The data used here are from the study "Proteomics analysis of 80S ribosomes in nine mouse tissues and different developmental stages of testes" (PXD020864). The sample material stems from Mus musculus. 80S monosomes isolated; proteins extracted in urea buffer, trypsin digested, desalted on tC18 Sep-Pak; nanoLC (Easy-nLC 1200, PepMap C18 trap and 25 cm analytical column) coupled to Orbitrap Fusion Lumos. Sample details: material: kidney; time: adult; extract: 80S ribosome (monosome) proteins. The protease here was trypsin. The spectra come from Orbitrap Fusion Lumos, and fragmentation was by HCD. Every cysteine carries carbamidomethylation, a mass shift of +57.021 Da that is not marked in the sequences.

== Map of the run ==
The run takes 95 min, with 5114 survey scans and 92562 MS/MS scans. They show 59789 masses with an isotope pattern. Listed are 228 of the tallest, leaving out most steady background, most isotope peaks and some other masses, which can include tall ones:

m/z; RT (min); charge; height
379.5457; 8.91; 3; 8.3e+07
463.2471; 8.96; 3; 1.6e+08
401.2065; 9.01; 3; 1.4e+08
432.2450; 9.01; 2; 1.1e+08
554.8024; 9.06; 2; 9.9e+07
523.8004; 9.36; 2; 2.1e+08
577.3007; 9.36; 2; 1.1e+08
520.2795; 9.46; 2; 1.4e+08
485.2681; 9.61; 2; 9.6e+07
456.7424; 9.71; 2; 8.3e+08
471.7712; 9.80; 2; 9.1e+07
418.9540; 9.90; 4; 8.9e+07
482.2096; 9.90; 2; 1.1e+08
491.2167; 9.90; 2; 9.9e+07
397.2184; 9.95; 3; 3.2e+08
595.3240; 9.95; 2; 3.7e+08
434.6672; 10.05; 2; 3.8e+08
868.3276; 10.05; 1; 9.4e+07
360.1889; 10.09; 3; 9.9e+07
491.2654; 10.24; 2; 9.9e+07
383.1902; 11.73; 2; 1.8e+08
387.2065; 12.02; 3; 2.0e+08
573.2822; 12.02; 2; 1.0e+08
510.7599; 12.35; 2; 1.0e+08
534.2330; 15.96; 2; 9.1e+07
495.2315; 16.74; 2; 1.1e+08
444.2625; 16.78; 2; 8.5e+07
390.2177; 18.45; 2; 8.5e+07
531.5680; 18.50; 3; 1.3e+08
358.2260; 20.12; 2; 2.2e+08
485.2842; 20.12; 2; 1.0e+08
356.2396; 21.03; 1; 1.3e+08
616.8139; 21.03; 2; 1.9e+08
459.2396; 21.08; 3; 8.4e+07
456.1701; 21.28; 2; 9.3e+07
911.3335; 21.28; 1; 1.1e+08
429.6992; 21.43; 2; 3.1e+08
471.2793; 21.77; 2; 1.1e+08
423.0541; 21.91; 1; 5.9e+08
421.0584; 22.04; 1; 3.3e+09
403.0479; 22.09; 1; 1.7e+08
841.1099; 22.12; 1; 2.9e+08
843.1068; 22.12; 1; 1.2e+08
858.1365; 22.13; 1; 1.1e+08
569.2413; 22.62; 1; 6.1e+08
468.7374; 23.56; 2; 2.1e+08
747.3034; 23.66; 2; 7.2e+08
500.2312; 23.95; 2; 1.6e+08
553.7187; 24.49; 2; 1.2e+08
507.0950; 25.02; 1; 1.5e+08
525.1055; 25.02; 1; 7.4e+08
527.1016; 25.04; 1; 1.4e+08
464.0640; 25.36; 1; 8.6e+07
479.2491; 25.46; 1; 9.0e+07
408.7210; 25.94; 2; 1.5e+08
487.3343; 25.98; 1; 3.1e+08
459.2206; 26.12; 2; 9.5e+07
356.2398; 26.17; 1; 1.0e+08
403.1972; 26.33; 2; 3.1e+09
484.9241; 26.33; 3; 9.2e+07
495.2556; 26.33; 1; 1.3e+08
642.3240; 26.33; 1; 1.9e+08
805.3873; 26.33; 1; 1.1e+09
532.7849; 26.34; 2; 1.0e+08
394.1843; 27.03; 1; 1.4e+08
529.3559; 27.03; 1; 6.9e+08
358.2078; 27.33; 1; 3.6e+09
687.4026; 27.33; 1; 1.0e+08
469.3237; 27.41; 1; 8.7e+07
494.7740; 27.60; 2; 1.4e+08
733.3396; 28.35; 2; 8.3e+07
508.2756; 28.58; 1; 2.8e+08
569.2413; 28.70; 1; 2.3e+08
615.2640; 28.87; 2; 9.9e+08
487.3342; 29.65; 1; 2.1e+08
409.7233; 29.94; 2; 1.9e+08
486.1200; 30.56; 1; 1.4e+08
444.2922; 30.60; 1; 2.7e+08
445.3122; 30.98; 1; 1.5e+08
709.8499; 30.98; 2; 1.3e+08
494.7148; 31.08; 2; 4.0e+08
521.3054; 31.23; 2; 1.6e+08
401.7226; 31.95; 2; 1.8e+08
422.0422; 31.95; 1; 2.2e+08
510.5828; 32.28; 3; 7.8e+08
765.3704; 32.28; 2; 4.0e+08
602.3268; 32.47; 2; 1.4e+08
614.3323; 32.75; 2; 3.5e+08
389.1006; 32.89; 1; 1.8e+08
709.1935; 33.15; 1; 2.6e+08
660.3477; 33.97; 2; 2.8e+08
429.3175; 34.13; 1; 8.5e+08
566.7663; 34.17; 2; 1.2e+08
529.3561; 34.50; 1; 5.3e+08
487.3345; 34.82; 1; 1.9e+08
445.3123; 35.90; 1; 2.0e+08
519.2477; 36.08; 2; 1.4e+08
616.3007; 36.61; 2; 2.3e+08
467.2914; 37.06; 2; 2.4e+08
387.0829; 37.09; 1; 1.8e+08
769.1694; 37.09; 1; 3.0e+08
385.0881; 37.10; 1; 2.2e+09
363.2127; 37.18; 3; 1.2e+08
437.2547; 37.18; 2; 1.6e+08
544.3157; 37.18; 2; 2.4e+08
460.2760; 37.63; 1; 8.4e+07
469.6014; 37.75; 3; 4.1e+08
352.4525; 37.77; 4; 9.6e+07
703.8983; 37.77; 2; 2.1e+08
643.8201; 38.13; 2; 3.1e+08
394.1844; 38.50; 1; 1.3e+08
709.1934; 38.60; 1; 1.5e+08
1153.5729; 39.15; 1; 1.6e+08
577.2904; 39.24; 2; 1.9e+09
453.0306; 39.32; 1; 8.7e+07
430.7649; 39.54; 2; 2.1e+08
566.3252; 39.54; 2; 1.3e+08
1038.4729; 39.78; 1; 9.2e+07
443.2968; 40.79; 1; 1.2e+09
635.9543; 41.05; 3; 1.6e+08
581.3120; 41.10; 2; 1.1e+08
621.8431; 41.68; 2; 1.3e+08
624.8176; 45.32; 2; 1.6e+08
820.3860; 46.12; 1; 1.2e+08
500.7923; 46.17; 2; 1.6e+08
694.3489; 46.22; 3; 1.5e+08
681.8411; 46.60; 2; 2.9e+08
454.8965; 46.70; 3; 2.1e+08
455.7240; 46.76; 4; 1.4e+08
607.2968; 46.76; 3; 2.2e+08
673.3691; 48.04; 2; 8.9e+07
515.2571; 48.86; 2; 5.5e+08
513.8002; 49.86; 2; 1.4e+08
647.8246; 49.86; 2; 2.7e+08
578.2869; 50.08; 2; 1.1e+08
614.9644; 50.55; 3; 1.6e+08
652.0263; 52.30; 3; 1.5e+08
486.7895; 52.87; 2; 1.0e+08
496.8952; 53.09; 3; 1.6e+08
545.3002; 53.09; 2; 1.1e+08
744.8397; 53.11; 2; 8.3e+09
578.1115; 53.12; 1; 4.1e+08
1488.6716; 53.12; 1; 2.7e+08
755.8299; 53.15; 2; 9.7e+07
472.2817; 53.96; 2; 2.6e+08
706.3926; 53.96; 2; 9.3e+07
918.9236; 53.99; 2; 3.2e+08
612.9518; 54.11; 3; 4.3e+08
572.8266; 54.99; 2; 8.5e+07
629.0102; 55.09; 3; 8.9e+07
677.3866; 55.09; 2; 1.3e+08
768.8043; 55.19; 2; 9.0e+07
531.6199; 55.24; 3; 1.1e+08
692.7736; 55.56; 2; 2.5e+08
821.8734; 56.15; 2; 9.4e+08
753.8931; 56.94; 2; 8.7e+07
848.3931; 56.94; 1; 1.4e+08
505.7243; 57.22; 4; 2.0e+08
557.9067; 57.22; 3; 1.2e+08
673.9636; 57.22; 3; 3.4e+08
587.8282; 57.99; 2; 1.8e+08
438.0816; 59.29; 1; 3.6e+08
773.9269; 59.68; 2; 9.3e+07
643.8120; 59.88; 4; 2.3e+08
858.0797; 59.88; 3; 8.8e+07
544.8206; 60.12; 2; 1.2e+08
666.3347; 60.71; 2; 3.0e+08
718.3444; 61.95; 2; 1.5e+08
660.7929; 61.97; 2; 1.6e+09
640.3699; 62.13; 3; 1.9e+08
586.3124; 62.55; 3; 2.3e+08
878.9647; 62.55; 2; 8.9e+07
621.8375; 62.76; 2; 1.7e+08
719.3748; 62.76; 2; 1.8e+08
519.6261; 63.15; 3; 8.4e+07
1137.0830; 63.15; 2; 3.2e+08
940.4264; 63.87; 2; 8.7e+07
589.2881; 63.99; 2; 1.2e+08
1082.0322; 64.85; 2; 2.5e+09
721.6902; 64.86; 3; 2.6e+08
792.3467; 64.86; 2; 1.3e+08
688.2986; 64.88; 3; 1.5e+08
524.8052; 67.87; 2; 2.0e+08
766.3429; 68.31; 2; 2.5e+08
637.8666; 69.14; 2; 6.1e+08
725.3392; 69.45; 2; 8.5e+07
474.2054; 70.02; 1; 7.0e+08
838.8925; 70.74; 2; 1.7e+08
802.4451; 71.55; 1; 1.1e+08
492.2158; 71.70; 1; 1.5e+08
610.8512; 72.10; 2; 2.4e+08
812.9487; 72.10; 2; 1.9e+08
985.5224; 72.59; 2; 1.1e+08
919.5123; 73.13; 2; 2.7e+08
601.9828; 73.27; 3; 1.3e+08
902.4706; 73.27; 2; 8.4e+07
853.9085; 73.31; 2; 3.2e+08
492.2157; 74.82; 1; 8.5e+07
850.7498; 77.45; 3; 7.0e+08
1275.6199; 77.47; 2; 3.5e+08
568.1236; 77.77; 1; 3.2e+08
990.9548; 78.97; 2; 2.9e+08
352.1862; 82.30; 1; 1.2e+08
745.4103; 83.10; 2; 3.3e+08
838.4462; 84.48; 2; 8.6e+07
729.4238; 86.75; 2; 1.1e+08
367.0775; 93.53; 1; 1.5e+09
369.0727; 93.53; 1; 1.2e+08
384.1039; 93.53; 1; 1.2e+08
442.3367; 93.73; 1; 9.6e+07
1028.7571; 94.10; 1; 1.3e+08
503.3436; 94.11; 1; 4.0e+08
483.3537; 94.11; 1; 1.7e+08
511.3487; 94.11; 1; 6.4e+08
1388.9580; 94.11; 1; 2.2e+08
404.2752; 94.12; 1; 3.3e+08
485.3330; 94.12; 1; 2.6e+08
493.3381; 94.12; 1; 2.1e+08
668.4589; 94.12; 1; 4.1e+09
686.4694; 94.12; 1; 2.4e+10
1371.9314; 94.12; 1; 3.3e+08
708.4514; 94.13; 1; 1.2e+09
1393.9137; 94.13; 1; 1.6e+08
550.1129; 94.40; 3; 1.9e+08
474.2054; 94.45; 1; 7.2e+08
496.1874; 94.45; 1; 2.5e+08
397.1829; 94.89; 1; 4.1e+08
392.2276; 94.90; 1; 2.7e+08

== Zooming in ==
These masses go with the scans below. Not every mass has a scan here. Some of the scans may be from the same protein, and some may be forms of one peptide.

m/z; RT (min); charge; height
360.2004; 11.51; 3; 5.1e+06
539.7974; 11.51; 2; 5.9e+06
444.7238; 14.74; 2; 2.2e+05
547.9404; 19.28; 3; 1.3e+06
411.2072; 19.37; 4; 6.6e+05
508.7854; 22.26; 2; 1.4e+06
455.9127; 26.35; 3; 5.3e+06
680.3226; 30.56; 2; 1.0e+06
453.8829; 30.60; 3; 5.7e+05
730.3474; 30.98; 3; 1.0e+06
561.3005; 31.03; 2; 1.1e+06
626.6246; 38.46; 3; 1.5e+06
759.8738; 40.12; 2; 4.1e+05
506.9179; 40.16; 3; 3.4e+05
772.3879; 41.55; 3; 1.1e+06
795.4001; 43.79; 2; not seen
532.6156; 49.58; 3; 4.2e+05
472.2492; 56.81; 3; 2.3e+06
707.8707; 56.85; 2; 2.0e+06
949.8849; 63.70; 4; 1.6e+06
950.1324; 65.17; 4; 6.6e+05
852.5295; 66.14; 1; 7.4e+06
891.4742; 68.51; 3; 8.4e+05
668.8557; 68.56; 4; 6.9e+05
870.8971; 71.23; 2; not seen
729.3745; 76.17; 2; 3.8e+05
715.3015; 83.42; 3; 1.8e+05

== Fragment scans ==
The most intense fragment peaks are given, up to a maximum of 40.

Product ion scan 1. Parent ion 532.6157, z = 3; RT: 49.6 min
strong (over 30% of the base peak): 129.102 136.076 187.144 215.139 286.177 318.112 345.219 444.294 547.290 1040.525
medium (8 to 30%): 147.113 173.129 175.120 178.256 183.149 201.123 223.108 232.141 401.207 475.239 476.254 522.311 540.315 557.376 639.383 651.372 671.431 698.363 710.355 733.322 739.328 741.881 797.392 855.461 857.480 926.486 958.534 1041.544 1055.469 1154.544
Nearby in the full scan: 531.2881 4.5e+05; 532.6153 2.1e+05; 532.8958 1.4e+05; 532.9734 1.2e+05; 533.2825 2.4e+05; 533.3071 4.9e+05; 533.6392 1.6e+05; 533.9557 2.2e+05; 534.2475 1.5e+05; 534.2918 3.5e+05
Assignments:
y1-H2O	129.10
imm. Y	136.08
y1	147.11
a2	173.13
b2	201.12
y3	345.22
y4	476.25
y5	547.29
y12²⁺	698.36
y6	710.36
y13²⁺	741.88
y7	797.39
y9	1055.47
y10	1154.54
Best match: LSIKVEESYAMPTK
Probability: 99%
Source protein: Large ribosomal subunit protein mL48 (Mrpl48, Q8JZS9)
Likely interfering peptide: KGGPVTVTDANLVLGR (3+, m/z 532.97): y1 175.12, y2 232.14, y4 444.29, b6 540.32, y5 557.38, b7 639.38, b9 855.46, y8 857.48, y9 958.53

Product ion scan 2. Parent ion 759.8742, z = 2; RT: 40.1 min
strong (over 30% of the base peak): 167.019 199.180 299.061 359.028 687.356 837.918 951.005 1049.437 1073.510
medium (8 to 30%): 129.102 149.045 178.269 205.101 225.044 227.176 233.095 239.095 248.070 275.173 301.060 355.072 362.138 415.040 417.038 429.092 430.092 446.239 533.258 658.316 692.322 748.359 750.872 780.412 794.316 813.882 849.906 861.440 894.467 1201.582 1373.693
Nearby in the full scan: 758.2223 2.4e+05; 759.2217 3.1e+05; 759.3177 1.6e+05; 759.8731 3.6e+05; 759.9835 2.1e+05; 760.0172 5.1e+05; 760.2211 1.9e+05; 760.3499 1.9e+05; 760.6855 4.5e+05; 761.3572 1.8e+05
Assignments:
y1-H2O	129.10
a2	205.10
b2	233.10
b3	362.14
y4	446.24
y6	658.32
b6	748.36
parent-H2O²⁺	750.87
b7	861.44
b9	1073.51
b10	1201.58
Best match: TMEVMRLPDQGNK
Probability: 99%
Source protein: Large ribosomal subunit protein mL48 (Mrpl48, Q8JZS9)

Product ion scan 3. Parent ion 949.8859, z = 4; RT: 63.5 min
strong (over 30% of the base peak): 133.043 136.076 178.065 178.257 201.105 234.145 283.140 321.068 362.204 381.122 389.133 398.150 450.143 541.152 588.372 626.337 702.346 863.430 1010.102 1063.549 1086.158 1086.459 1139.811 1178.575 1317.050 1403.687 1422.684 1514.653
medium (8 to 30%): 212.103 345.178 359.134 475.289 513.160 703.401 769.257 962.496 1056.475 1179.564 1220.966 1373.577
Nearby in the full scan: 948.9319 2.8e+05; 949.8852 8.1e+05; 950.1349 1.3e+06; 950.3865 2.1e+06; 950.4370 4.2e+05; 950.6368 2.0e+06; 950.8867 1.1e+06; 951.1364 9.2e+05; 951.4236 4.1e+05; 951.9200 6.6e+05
Assignments:
imm. C(cam)	133.04
imm. Y	136.08
internal PN	212.10
y2	234.15
internal PNA	283.14
internal CC	321.07
y3-NH3	345.18
y3	362.20
b3	381.12
internal CPM	389.13
y4	475.29
a4	513.16
b4	541.15
y5	588.37
y12²⁺	702.35
y6	703.40
y7	863.43
y8	962.50
y25³⁺	1010.10
y9	1063.55
y10	1178.58
y21²⁺	1317.05
y22²⁺	1373.58
y12	1403.69
y25²⁺	1514.65
Best match: YGCCPMPNAICCSDHLHCCPQDTVCDLIQSK
Probability: 99%
Source protein: Progranulin (Grn, P28798)

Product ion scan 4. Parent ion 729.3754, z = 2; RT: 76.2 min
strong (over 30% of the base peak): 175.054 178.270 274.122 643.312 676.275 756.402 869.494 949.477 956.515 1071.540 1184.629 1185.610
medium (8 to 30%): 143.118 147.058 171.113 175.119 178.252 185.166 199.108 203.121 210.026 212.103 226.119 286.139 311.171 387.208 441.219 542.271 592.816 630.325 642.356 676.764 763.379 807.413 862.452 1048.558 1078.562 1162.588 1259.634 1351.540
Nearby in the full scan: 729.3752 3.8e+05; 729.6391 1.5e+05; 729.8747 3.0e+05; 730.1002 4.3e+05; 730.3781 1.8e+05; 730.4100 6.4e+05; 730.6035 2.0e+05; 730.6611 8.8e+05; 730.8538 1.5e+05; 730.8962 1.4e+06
Assignments:
a1	147.06
b1	175.05
y1	175.12
b2	274.12
b3	387.21
y3	441.22
y4	542.27
y10²⁺	592.82
y11²⁺	642.36
y5	643.31
y6	756.40
y7	869.49
y8	956.52
y9	1071.54
y10	1184.63
Best match: [Carbamyl]-MVLDSILTTHER
Probability: 85%
Source protein: a variant or close relative of Large ribosomal subunit protein mL48 (Mrpl48, Q8JZS9)

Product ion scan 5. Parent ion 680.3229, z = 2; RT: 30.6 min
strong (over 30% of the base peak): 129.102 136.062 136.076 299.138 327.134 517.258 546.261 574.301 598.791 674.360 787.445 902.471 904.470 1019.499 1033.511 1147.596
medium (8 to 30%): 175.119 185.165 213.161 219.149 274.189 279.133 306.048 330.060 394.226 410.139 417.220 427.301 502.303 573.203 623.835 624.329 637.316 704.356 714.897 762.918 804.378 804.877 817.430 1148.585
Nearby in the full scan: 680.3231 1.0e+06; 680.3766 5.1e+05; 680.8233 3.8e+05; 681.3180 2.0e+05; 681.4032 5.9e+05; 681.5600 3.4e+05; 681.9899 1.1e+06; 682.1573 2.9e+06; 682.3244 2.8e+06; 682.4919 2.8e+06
Assignments:
imm. Y	136.08
y1	175.12
a2	299.14
b2	327.13
y6²⁺	394.23
internal YMD	410.14
y3	417.22
y8²⁺	517.26
y4	546.26
b4	573.20
y9²⁺	598.79
y5	674.36
y6	787.45
y7	902.47
y8	1033.51
Best match: YYMDLKENQR
Probability: 99%
Source protein: Transcriptional activator protein Pur-alpha (Pura, P42669)

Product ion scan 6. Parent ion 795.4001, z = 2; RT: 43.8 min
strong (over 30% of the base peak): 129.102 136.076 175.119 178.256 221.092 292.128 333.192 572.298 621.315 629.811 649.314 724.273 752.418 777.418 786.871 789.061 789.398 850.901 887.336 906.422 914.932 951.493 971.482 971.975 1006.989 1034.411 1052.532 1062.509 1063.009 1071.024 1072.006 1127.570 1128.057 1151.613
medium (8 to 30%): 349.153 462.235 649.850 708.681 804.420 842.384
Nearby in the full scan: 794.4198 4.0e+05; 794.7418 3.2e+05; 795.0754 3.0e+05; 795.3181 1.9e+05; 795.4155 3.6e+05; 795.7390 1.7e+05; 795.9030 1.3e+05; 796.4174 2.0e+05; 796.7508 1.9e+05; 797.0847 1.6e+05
Assignments:
y1-H2O	129.10
imm. Y	136.08
b2	221.09
b3	292.13
internal FSN	349.15
b6-H2O	621.32
y11²⁺	649.85
y7	804.42
y8	951.49
y9	1052.53
y10	1151.61
Best match: GYAFVTFSNKQEAK
Probability: 90%
Source protein: APOBEC1 complementation factor (A1cf, Q5YD48)

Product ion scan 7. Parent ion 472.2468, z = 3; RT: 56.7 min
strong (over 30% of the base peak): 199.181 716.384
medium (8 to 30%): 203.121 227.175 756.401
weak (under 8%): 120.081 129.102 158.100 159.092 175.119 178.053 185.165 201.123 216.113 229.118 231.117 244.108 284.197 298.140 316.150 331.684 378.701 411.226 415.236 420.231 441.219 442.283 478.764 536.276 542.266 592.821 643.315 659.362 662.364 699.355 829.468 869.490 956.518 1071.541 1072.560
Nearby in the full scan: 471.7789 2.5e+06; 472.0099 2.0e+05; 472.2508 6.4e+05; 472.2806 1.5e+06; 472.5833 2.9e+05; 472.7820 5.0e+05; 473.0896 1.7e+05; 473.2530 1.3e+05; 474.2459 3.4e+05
Against scan 4, the neutral mass is about 43.02 Da lighter. Shared peaks include scan 4's y3, y4, y5, y6, y7, y8, y9 and y10²⁺.
Assignments:
y1	175.12
a2	203.12
b2	231.12
y6²⁺	378.70
y3	441.22
y8²⁺	478.76
y9²⁺	536.28
y4	542.27
y10²⁺	592.82
y5	643.32
y6	756.40
y7	869.49
y8	956.52
y9	1071.54
Best match: MVLDSILTTHER
Probability: 90%
Source protein: a variant or close relative of Large ribosomal subunit protein mL48 (Mrpl48, Q8JZS9)

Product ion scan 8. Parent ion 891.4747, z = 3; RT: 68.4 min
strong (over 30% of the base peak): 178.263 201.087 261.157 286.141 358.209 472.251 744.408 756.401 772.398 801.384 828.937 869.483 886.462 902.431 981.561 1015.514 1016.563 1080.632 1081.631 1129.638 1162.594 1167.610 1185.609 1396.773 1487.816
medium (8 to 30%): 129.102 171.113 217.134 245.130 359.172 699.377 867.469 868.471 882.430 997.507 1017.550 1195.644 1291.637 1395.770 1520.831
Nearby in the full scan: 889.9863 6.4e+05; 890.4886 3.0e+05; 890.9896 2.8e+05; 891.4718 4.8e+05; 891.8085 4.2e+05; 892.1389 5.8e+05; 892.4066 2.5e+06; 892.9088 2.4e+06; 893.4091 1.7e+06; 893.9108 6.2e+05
Assignments:
y1-H2O	129.10
internal IG	171.11
internal PF-CO	217.13
internal PF	245.13
y2	261.16
internal VEG	286.14
y3	358.21
internal PFN	359.17
y4	472.25
y6	699.38
y13²⁺	744.41
y7	756.40
b14²⁺	772.40
b15²⁺	828.94
y8	869.48
b8	886.46
y9	1016.56
y10	1129.64
b11-H2O	1167.61
b11	1185.61
y13	1487.82
Best match: KQKVEGSEPTTPFNLFIGNLNPNK
Probability: 90%
Source protein: Nucleolin (Ncl, P09405)

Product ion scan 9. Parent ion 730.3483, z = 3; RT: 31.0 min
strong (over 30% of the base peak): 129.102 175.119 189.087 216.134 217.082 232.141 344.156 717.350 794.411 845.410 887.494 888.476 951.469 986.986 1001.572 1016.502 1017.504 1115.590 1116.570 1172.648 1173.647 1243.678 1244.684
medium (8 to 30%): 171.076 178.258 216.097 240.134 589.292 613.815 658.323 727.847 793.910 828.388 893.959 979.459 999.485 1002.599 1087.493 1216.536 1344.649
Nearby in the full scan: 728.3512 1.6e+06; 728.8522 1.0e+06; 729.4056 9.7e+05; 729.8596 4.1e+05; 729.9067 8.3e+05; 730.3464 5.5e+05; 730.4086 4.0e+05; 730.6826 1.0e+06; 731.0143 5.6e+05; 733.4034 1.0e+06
Assignments:
y1	175.12
a2	189.09
b2	217.08
y2	232.14
y5	589.29
y18³⁺	658.32
y7	717.35
b13-H2O²⁺	727.85
y14²⁺	793.91
y14²⁺ M+1	794.41
y8-NH3	828.39
y8	845.41
y16²⁺	893.96
y17²⁺	951.47
b18²⁺	979.46
y18²⁺	986.99
b10	1087.49
b11	1216.54
b12	1344.65
Best match: SEADAEKNLEEKQGAEIDGR
Probability: 99%
Source protein: Nucleolin (Ncl, P09405)

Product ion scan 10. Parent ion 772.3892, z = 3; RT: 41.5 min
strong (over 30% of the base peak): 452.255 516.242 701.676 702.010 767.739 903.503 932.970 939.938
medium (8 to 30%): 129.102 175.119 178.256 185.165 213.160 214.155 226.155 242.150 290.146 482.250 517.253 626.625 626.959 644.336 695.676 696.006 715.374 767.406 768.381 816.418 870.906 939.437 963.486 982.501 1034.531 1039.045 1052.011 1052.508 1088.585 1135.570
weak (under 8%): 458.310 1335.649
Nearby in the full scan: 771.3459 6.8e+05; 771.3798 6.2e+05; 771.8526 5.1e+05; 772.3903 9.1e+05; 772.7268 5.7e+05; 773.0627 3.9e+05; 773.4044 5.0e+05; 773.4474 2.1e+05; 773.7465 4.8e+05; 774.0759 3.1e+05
Assignments:
y1	175.12
a2	185.17
b2	213.16
y2	290.15
y8²⁺	482.25
y4	516.24
y5	644.34
y18³⁺	701.68
y18³⁺ M+1	702.01
y6	715.37
y7	816.42
y15²⁺	870.91
y16²⁺	939.44
y16²⁺ M+1	939.94
y8	963.49
y9	1034.53
y18²⁺	1052.01
y18²⁺ M+1	1052.51
y10	1135.57
b12-NH3	1335.65
Best match: LVPKHEEEAFTAFTAKPEDR
Probability: 99%
Source protein: Small ribosomal subunit protein mS34 (Mrps34, Q9JIK9)

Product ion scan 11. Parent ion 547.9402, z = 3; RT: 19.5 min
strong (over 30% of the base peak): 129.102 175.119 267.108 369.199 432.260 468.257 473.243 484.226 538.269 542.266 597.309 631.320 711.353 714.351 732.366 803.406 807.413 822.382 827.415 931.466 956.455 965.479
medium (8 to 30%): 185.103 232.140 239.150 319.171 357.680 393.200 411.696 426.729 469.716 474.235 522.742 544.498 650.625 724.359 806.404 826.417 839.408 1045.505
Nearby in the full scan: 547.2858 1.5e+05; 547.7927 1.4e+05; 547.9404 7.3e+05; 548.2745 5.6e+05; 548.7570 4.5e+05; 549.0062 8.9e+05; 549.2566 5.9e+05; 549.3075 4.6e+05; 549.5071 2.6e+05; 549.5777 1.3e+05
Assignments:
y1	175.12
y3²⁺	185.10
y2	232.14
b2-NH3	239.15
b6-H2O²⁺	357.68
y3	369.20
b7-H2O²⁺	393.20
y7-NH3²⁺	411.70
b4	468.26
y4	484.23
parent-NH3³⁺	542.27
y5	597.31
b5	631.32
y6	711.35
b6-H2O	714.35
b6	732.37
b7	803.41
y7-NH3	822.38
y7	839.41
b8	931.47
b9	1045.51
Best match: VRPDYTAQNLDHGR
Probability: 99%
Source protein: Small ribosomal subunit protein mS34 (Mrps34, Q9JIK9)

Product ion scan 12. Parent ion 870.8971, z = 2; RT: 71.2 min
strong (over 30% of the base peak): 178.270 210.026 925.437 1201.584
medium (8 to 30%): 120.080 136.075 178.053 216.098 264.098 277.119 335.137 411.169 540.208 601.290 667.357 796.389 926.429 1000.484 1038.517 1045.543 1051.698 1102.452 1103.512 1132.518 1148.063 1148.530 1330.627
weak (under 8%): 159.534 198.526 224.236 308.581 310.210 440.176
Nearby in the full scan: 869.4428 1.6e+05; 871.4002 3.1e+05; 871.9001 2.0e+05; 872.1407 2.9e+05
Assignments:
imm. F	120.08
imm. Y	136.08
b2	264.10
internal FE	277.12
b3	411.17
b4	540.21
y9²⁺	601.29
y5	667.36
y6	796.39
y7	925.44
y8	1038.52
y9	1201.58
y10	1330.63
Best match: [Carbamyl]-GYFEYIEENKYSR
Probability: 85%
Source protein: Heterogeneous nuclear ribonucleoprotein U (Hnrnpu, Q8VEK3)

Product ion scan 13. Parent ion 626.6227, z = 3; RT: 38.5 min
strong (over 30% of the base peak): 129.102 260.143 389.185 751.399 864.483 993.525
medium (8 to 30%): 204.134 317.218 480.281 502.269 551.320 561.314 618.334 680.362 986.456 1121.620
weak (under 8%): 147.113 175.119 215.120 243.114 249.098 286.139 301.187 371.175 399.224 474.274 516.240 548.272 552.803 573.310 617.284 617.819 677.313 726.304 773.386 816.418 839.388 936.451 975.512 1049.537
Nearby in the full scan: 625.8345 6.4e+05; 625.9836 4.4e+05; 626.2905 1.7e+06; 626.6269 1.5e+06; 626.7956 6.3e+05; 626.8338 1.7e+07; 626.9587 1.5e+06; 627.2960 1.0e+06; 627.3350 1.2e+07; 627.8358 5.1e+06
Compared with scan 10, the neutral mass is about 437.30 Da lighter. Recurring here: scan 10's y1, y4 and y7.
Assignments:
y1	175.12
b2-H2O	249.10
y4	516.24
y7	816.42
Best match: HEEEAFTAFTAKPEDR
Probability: 60%
Source protein: Small ribosomal subunit protein mS34 (Mrps34, Q9JIK9), if the peptide is right
Likely interfering peptide: MKEIAEAYLGK (2+, m/z 626.83): y1 147.11, y2 204.13, b2 260.14, y3 317.22, b3 389.19, y4 480.28, b4 502.27, y5 551.32, b5 573.31, y6 680.36, y7 751.40, b7 773.39, y8 864.48, b8 936.45, y9 993.53, b9 1049.54, y10 1121.62

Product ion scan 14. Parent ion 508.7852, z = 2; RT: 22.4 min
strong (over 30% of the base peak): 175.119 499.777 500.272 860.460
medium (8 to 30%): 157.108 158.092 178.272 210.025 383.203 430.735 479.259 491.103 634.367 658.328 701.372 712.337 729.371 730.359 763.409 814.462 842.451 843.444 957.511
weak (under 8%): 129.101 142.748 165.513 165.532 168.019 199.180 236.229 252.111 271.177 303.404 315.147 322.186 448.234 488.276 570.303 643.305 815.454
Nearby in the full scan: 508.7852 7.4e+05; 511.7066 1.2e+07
Assignments:
y1-H2O	157.11
y1-NH3	158.09
y1	175.12
y2-NH3	271.18
b3	383.20
y7²⁺	430.74
parent-H2O²⁺	499.78
parent-NH3²⁺	500.27
y5	634.37
b5	658.33
a6	701.37
b6-NH3	712.34
b6	729.37
y6	763.41
a7	814.46
b7	842.45
y7-NH3	843.44
y7	860.46
Best match: RPEFQALR
Probability: 99%
Source protein: Aminoacylase-1 (Acy1, Q99JW2)

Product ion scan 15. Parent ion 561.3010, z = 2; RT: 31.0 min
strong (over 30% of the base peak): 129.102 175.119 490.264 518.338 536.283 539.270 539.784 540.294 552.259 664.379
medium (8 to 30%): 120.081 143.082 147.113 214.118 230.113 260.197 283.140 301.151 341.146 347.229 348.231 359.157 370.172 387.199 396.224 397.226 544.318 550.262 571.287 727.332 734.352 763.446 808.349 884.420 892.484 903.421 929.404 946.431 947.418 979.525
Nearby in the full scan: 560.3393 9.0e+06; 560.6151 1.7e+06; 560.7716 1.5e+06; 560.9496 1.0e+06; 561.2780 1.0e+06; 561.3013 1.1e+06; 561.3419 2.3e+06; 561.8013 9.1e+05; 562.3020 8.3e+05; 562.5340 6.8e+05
Assignments:
b1	143.08
y1	175.12
b2	230.11
b3-H2O	341.15
b3	359.16
y8²⁺	490.26
y4	536.28
y5	664.38
y6	763.45
y7	892.48
y8	979.53
Best match: [Carbamyl]-VSEVKPTYR
Probability: 85%
Source protein: Transcriptional activator protein Pur-alpha (Pura, P42669)

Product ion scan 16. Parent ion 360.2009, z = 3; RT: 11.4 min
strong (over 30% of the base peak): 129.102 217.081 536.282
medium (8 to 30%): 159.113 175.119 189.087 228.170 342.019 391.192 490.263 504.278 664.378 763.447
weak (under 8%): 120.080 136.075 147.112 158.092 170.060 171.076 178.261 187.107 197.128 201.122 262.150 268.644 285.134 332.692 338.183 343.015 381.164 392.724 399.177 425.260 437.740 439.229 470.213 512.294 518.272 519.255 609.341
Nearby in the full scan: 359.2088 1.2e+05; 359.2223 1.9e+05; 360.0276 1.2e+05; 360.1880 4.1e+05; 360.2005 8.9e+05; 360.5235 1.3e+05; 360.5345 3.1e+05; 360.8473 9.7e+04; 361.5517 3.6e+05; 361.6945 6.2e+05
Relative to scan 15, this peptide measures about 43.01 Da lighter. The peaks in common include scan 15's y1, y4, y5, y6 and y8²⁺. Shifted by that mass: that scan's b2 to 187.11.
Assignments:
imm. Y	136.08
y1-NH3	158.09
a2	159.11
y1	175.12
b2	187.11
internal SE-CO	189.09
internal SE	217.08
internal VK	228.17
y4²⁺	268.64
y5²⁺	332.69
y2	338.18
y7-H2O²⁺	437.74
y3	439.23
y8²⁺	490.26
y4-H2O	518.27
y4-NH3	519.26
y4	536.28
y5	664.38
y6	763.45
Best match: VSEVKPTYR
Probability: 99%
Source protein: Transcriptional activator protein Pur-alpha (Pura, P42669)
Likely interfering peptide: HFNAPSHIR (3+, m/z 360.19): b2 285.13, b3 399.18, y3 425.26, b4 470.21, y4 512.29, y5 609.34

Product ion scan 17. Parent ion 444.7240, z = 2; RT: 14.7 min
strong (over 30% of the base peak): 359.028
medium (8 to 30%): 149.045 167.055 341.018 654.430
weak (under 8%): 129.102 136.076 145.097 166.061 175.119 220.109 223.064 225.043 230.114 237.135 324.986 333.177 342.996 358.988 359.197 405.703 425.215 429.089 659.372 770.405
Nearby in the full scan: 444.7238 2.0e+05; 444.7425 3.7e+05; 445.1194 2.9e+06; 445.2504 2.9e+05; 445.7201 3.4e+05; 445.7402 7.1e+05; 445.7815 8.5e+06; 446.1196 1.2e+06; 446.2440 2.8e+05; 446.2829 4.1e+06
Assignments:
a2	145.10
y1	175.12
y3	359.20
Best match: TAELDPSR
Probability: 90%
Source protein: 2-acylglycerol O-acyltransferase 2 (Mogat2, Q80W94)

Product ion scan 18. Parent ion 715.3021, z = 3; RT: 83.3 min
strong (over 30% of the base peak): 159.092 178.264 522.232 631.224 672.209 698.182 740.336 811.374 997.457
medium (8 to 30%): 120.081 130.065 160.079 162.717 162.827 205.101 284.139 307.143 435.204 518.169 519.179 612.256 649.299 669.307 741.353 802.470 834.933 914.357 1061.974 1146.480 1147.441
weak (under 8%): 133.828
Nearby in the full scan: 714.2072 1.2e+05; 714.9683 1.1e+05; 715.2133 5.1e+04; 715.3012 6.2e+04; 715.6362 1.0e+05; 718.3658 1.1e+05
Assignments:
imm. F	120.08
imm. W	159.09
a2	205.10
internal PW	284.14
y2	307.14
y4	435.20
y5	522.23
internal PTDDSD	631.22
y6	669.31
y7	740.34
y8	811.37
y9	997.46
Best match: MTPTDDSDPWWAAFSGACK selected as M+1
Probability: 90%
Source protein: Aminoacylase-1 (Acy1, Q99JW2)

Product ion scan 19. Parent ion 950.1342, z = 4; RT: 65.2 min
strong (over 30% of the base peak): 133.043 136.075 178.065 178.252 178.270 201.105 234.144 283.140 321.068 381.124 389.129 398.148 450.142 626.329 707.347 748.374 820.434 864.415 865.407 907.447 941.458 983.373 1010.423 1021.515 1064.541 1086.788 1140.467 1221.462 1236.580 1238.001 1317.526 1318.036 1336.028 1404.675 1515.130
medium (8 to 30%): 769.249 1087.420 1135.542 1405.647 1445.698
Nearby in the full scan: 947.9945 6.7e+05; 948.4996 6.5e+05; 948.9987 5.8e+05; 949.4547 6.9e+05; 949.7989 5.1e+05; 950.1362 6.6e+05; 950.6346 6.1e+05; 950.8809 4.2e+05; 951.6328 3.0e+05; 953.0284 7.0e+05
Against scan 3, this peptide measures about 0.99 Da heavier. Recurring here: that scan's b3 and y2. Moved by the same mass, divided by the ion's charge: that scan's y7 to 864.42, y9 to 1064.54, y12 to 1404.68, y21²⁺ to 1317.53, y25²⁺ to 1515.13.
Assignments:
imm. C(cam)	133.04
imm. Y	136.08
y2	234.14
internal PNA	283.14
b3	381.12
b6	769.25
y7	864.42
y25³⁺	1010.42
y9	1064.54
y21²⁺	1317.53
y21²⁺ M+1	1318.04
y12	1404.68
y25²⁺	1515.13
Best match: YGCCPMPNAICCSDHLHCCPQDTVCDLIQ[Deamidated]SK
Probability: 55%
Source protein: Progranulin (Grn, P28798), if the peptide is right

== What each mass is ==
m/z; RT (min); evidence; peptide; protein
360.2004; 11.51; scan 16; VSEVKPTYR; Pura
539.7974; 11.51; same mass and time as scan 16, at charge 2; VSEVKPTYR; Pura
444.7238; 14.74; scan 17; TAELDPSR; Mogat2
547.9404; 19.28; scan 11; VRPDYTAQNLDHGR; Mrps34
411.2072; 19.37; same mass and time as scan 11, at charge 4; VRPDYTAQNLDHGR; Mrps34
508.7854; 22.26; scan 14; RPEFQALR; Acy1
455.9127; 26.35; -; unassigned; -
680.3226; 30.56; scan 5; YYMDLKENQR; Pura
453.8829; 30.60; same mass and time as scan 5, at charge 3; YYMDLKENQR; Pura
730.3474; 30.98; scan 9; SEADAEKNLEEKQGAEIDGR; Ncl
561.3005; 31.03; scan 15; [Carbamyl]-VSEVKPTYR; Pura
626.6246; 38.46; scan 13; HEEEAFTAFTAKPEDR (uncertain); Mrps34, if the peptide is right
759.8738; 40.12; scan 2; TMEVMRLPDQGNK; Mrpl48
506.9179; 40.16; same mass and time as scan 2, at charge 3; TMEVMRLPDQGNK; Mrpl48
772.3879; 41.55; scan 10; LVPKHEEEAFTAFTAKPEDR; Mrps34
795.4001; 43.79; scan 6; GYAFVTFSNKQEAK; A1cf
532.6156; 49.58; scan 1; LSIKVEESYAMPTK; Mrpl48
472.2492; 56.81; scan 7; MVLDSILTTHER; a variant or close relative of Mrpl48
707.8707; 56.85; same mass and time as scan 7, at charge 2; MVLDSILTTHER; a variant or close relative of Mrpl48
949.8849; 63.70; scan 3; YGCCPMPNAICCSDHLHCCPQDTVCDLIQSK; Grn
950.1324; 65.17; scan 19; YGCCPMPNAICCSDHLHCCPQDTVCDLIQ[Deamidated]SK (uncertain); Grn, if the peptide is right
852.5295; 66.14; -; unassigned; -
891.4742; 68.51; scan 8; KQKVEGSEPTTPFNLFIGNLNPNK; Ncl
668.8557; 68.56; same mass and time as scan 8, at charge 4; KQKVEGSEPTTPFNLFIGNLNPNK; Ncl
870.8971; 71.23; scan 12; [Carbamyl]-GYFEYIEENKYSR; Hnrnpu
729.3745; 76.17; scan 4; [Carbamyl]-MVLDSILTTHER; a variant or close relative of Mrpl48
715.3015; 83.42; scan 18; MTPTDDSDPWWAAFSGACK selected as M+1; Acy1

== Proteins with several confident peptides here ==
- Scans 1, 2, 4 and 7: 3 peptides of Large ribosomal subunit protein mL48 (Mrpl48, Q8JZS9) or of its close relatives.
- Scans 5, 15 and 16: 2 peptides of Transcriptional activator protein Pur-alpha (Pura, P42669). These scans cover residues 154-163 and 245-253 of its 321 residues.
- Scans 8 and 9: 2 peptides of Nucleolin (Ncl, P09405). These scans cover residues 297-320 and 440-459 of its 707 residues.
- Scans 10 and 11: 2 peptides of Small ribosomal subunit protein mS34 (Mrps34, Q9JIK9). These scans cover residues 100-113 and 141-160 of its 218 residues. Scan 13 may belong here too.
- Scans 14 and 18: 2 peptides of Aminoacylase-1 (Acy1, Q99JW2). These scans cover residues 161-168 and 314-332 of its 408 residues.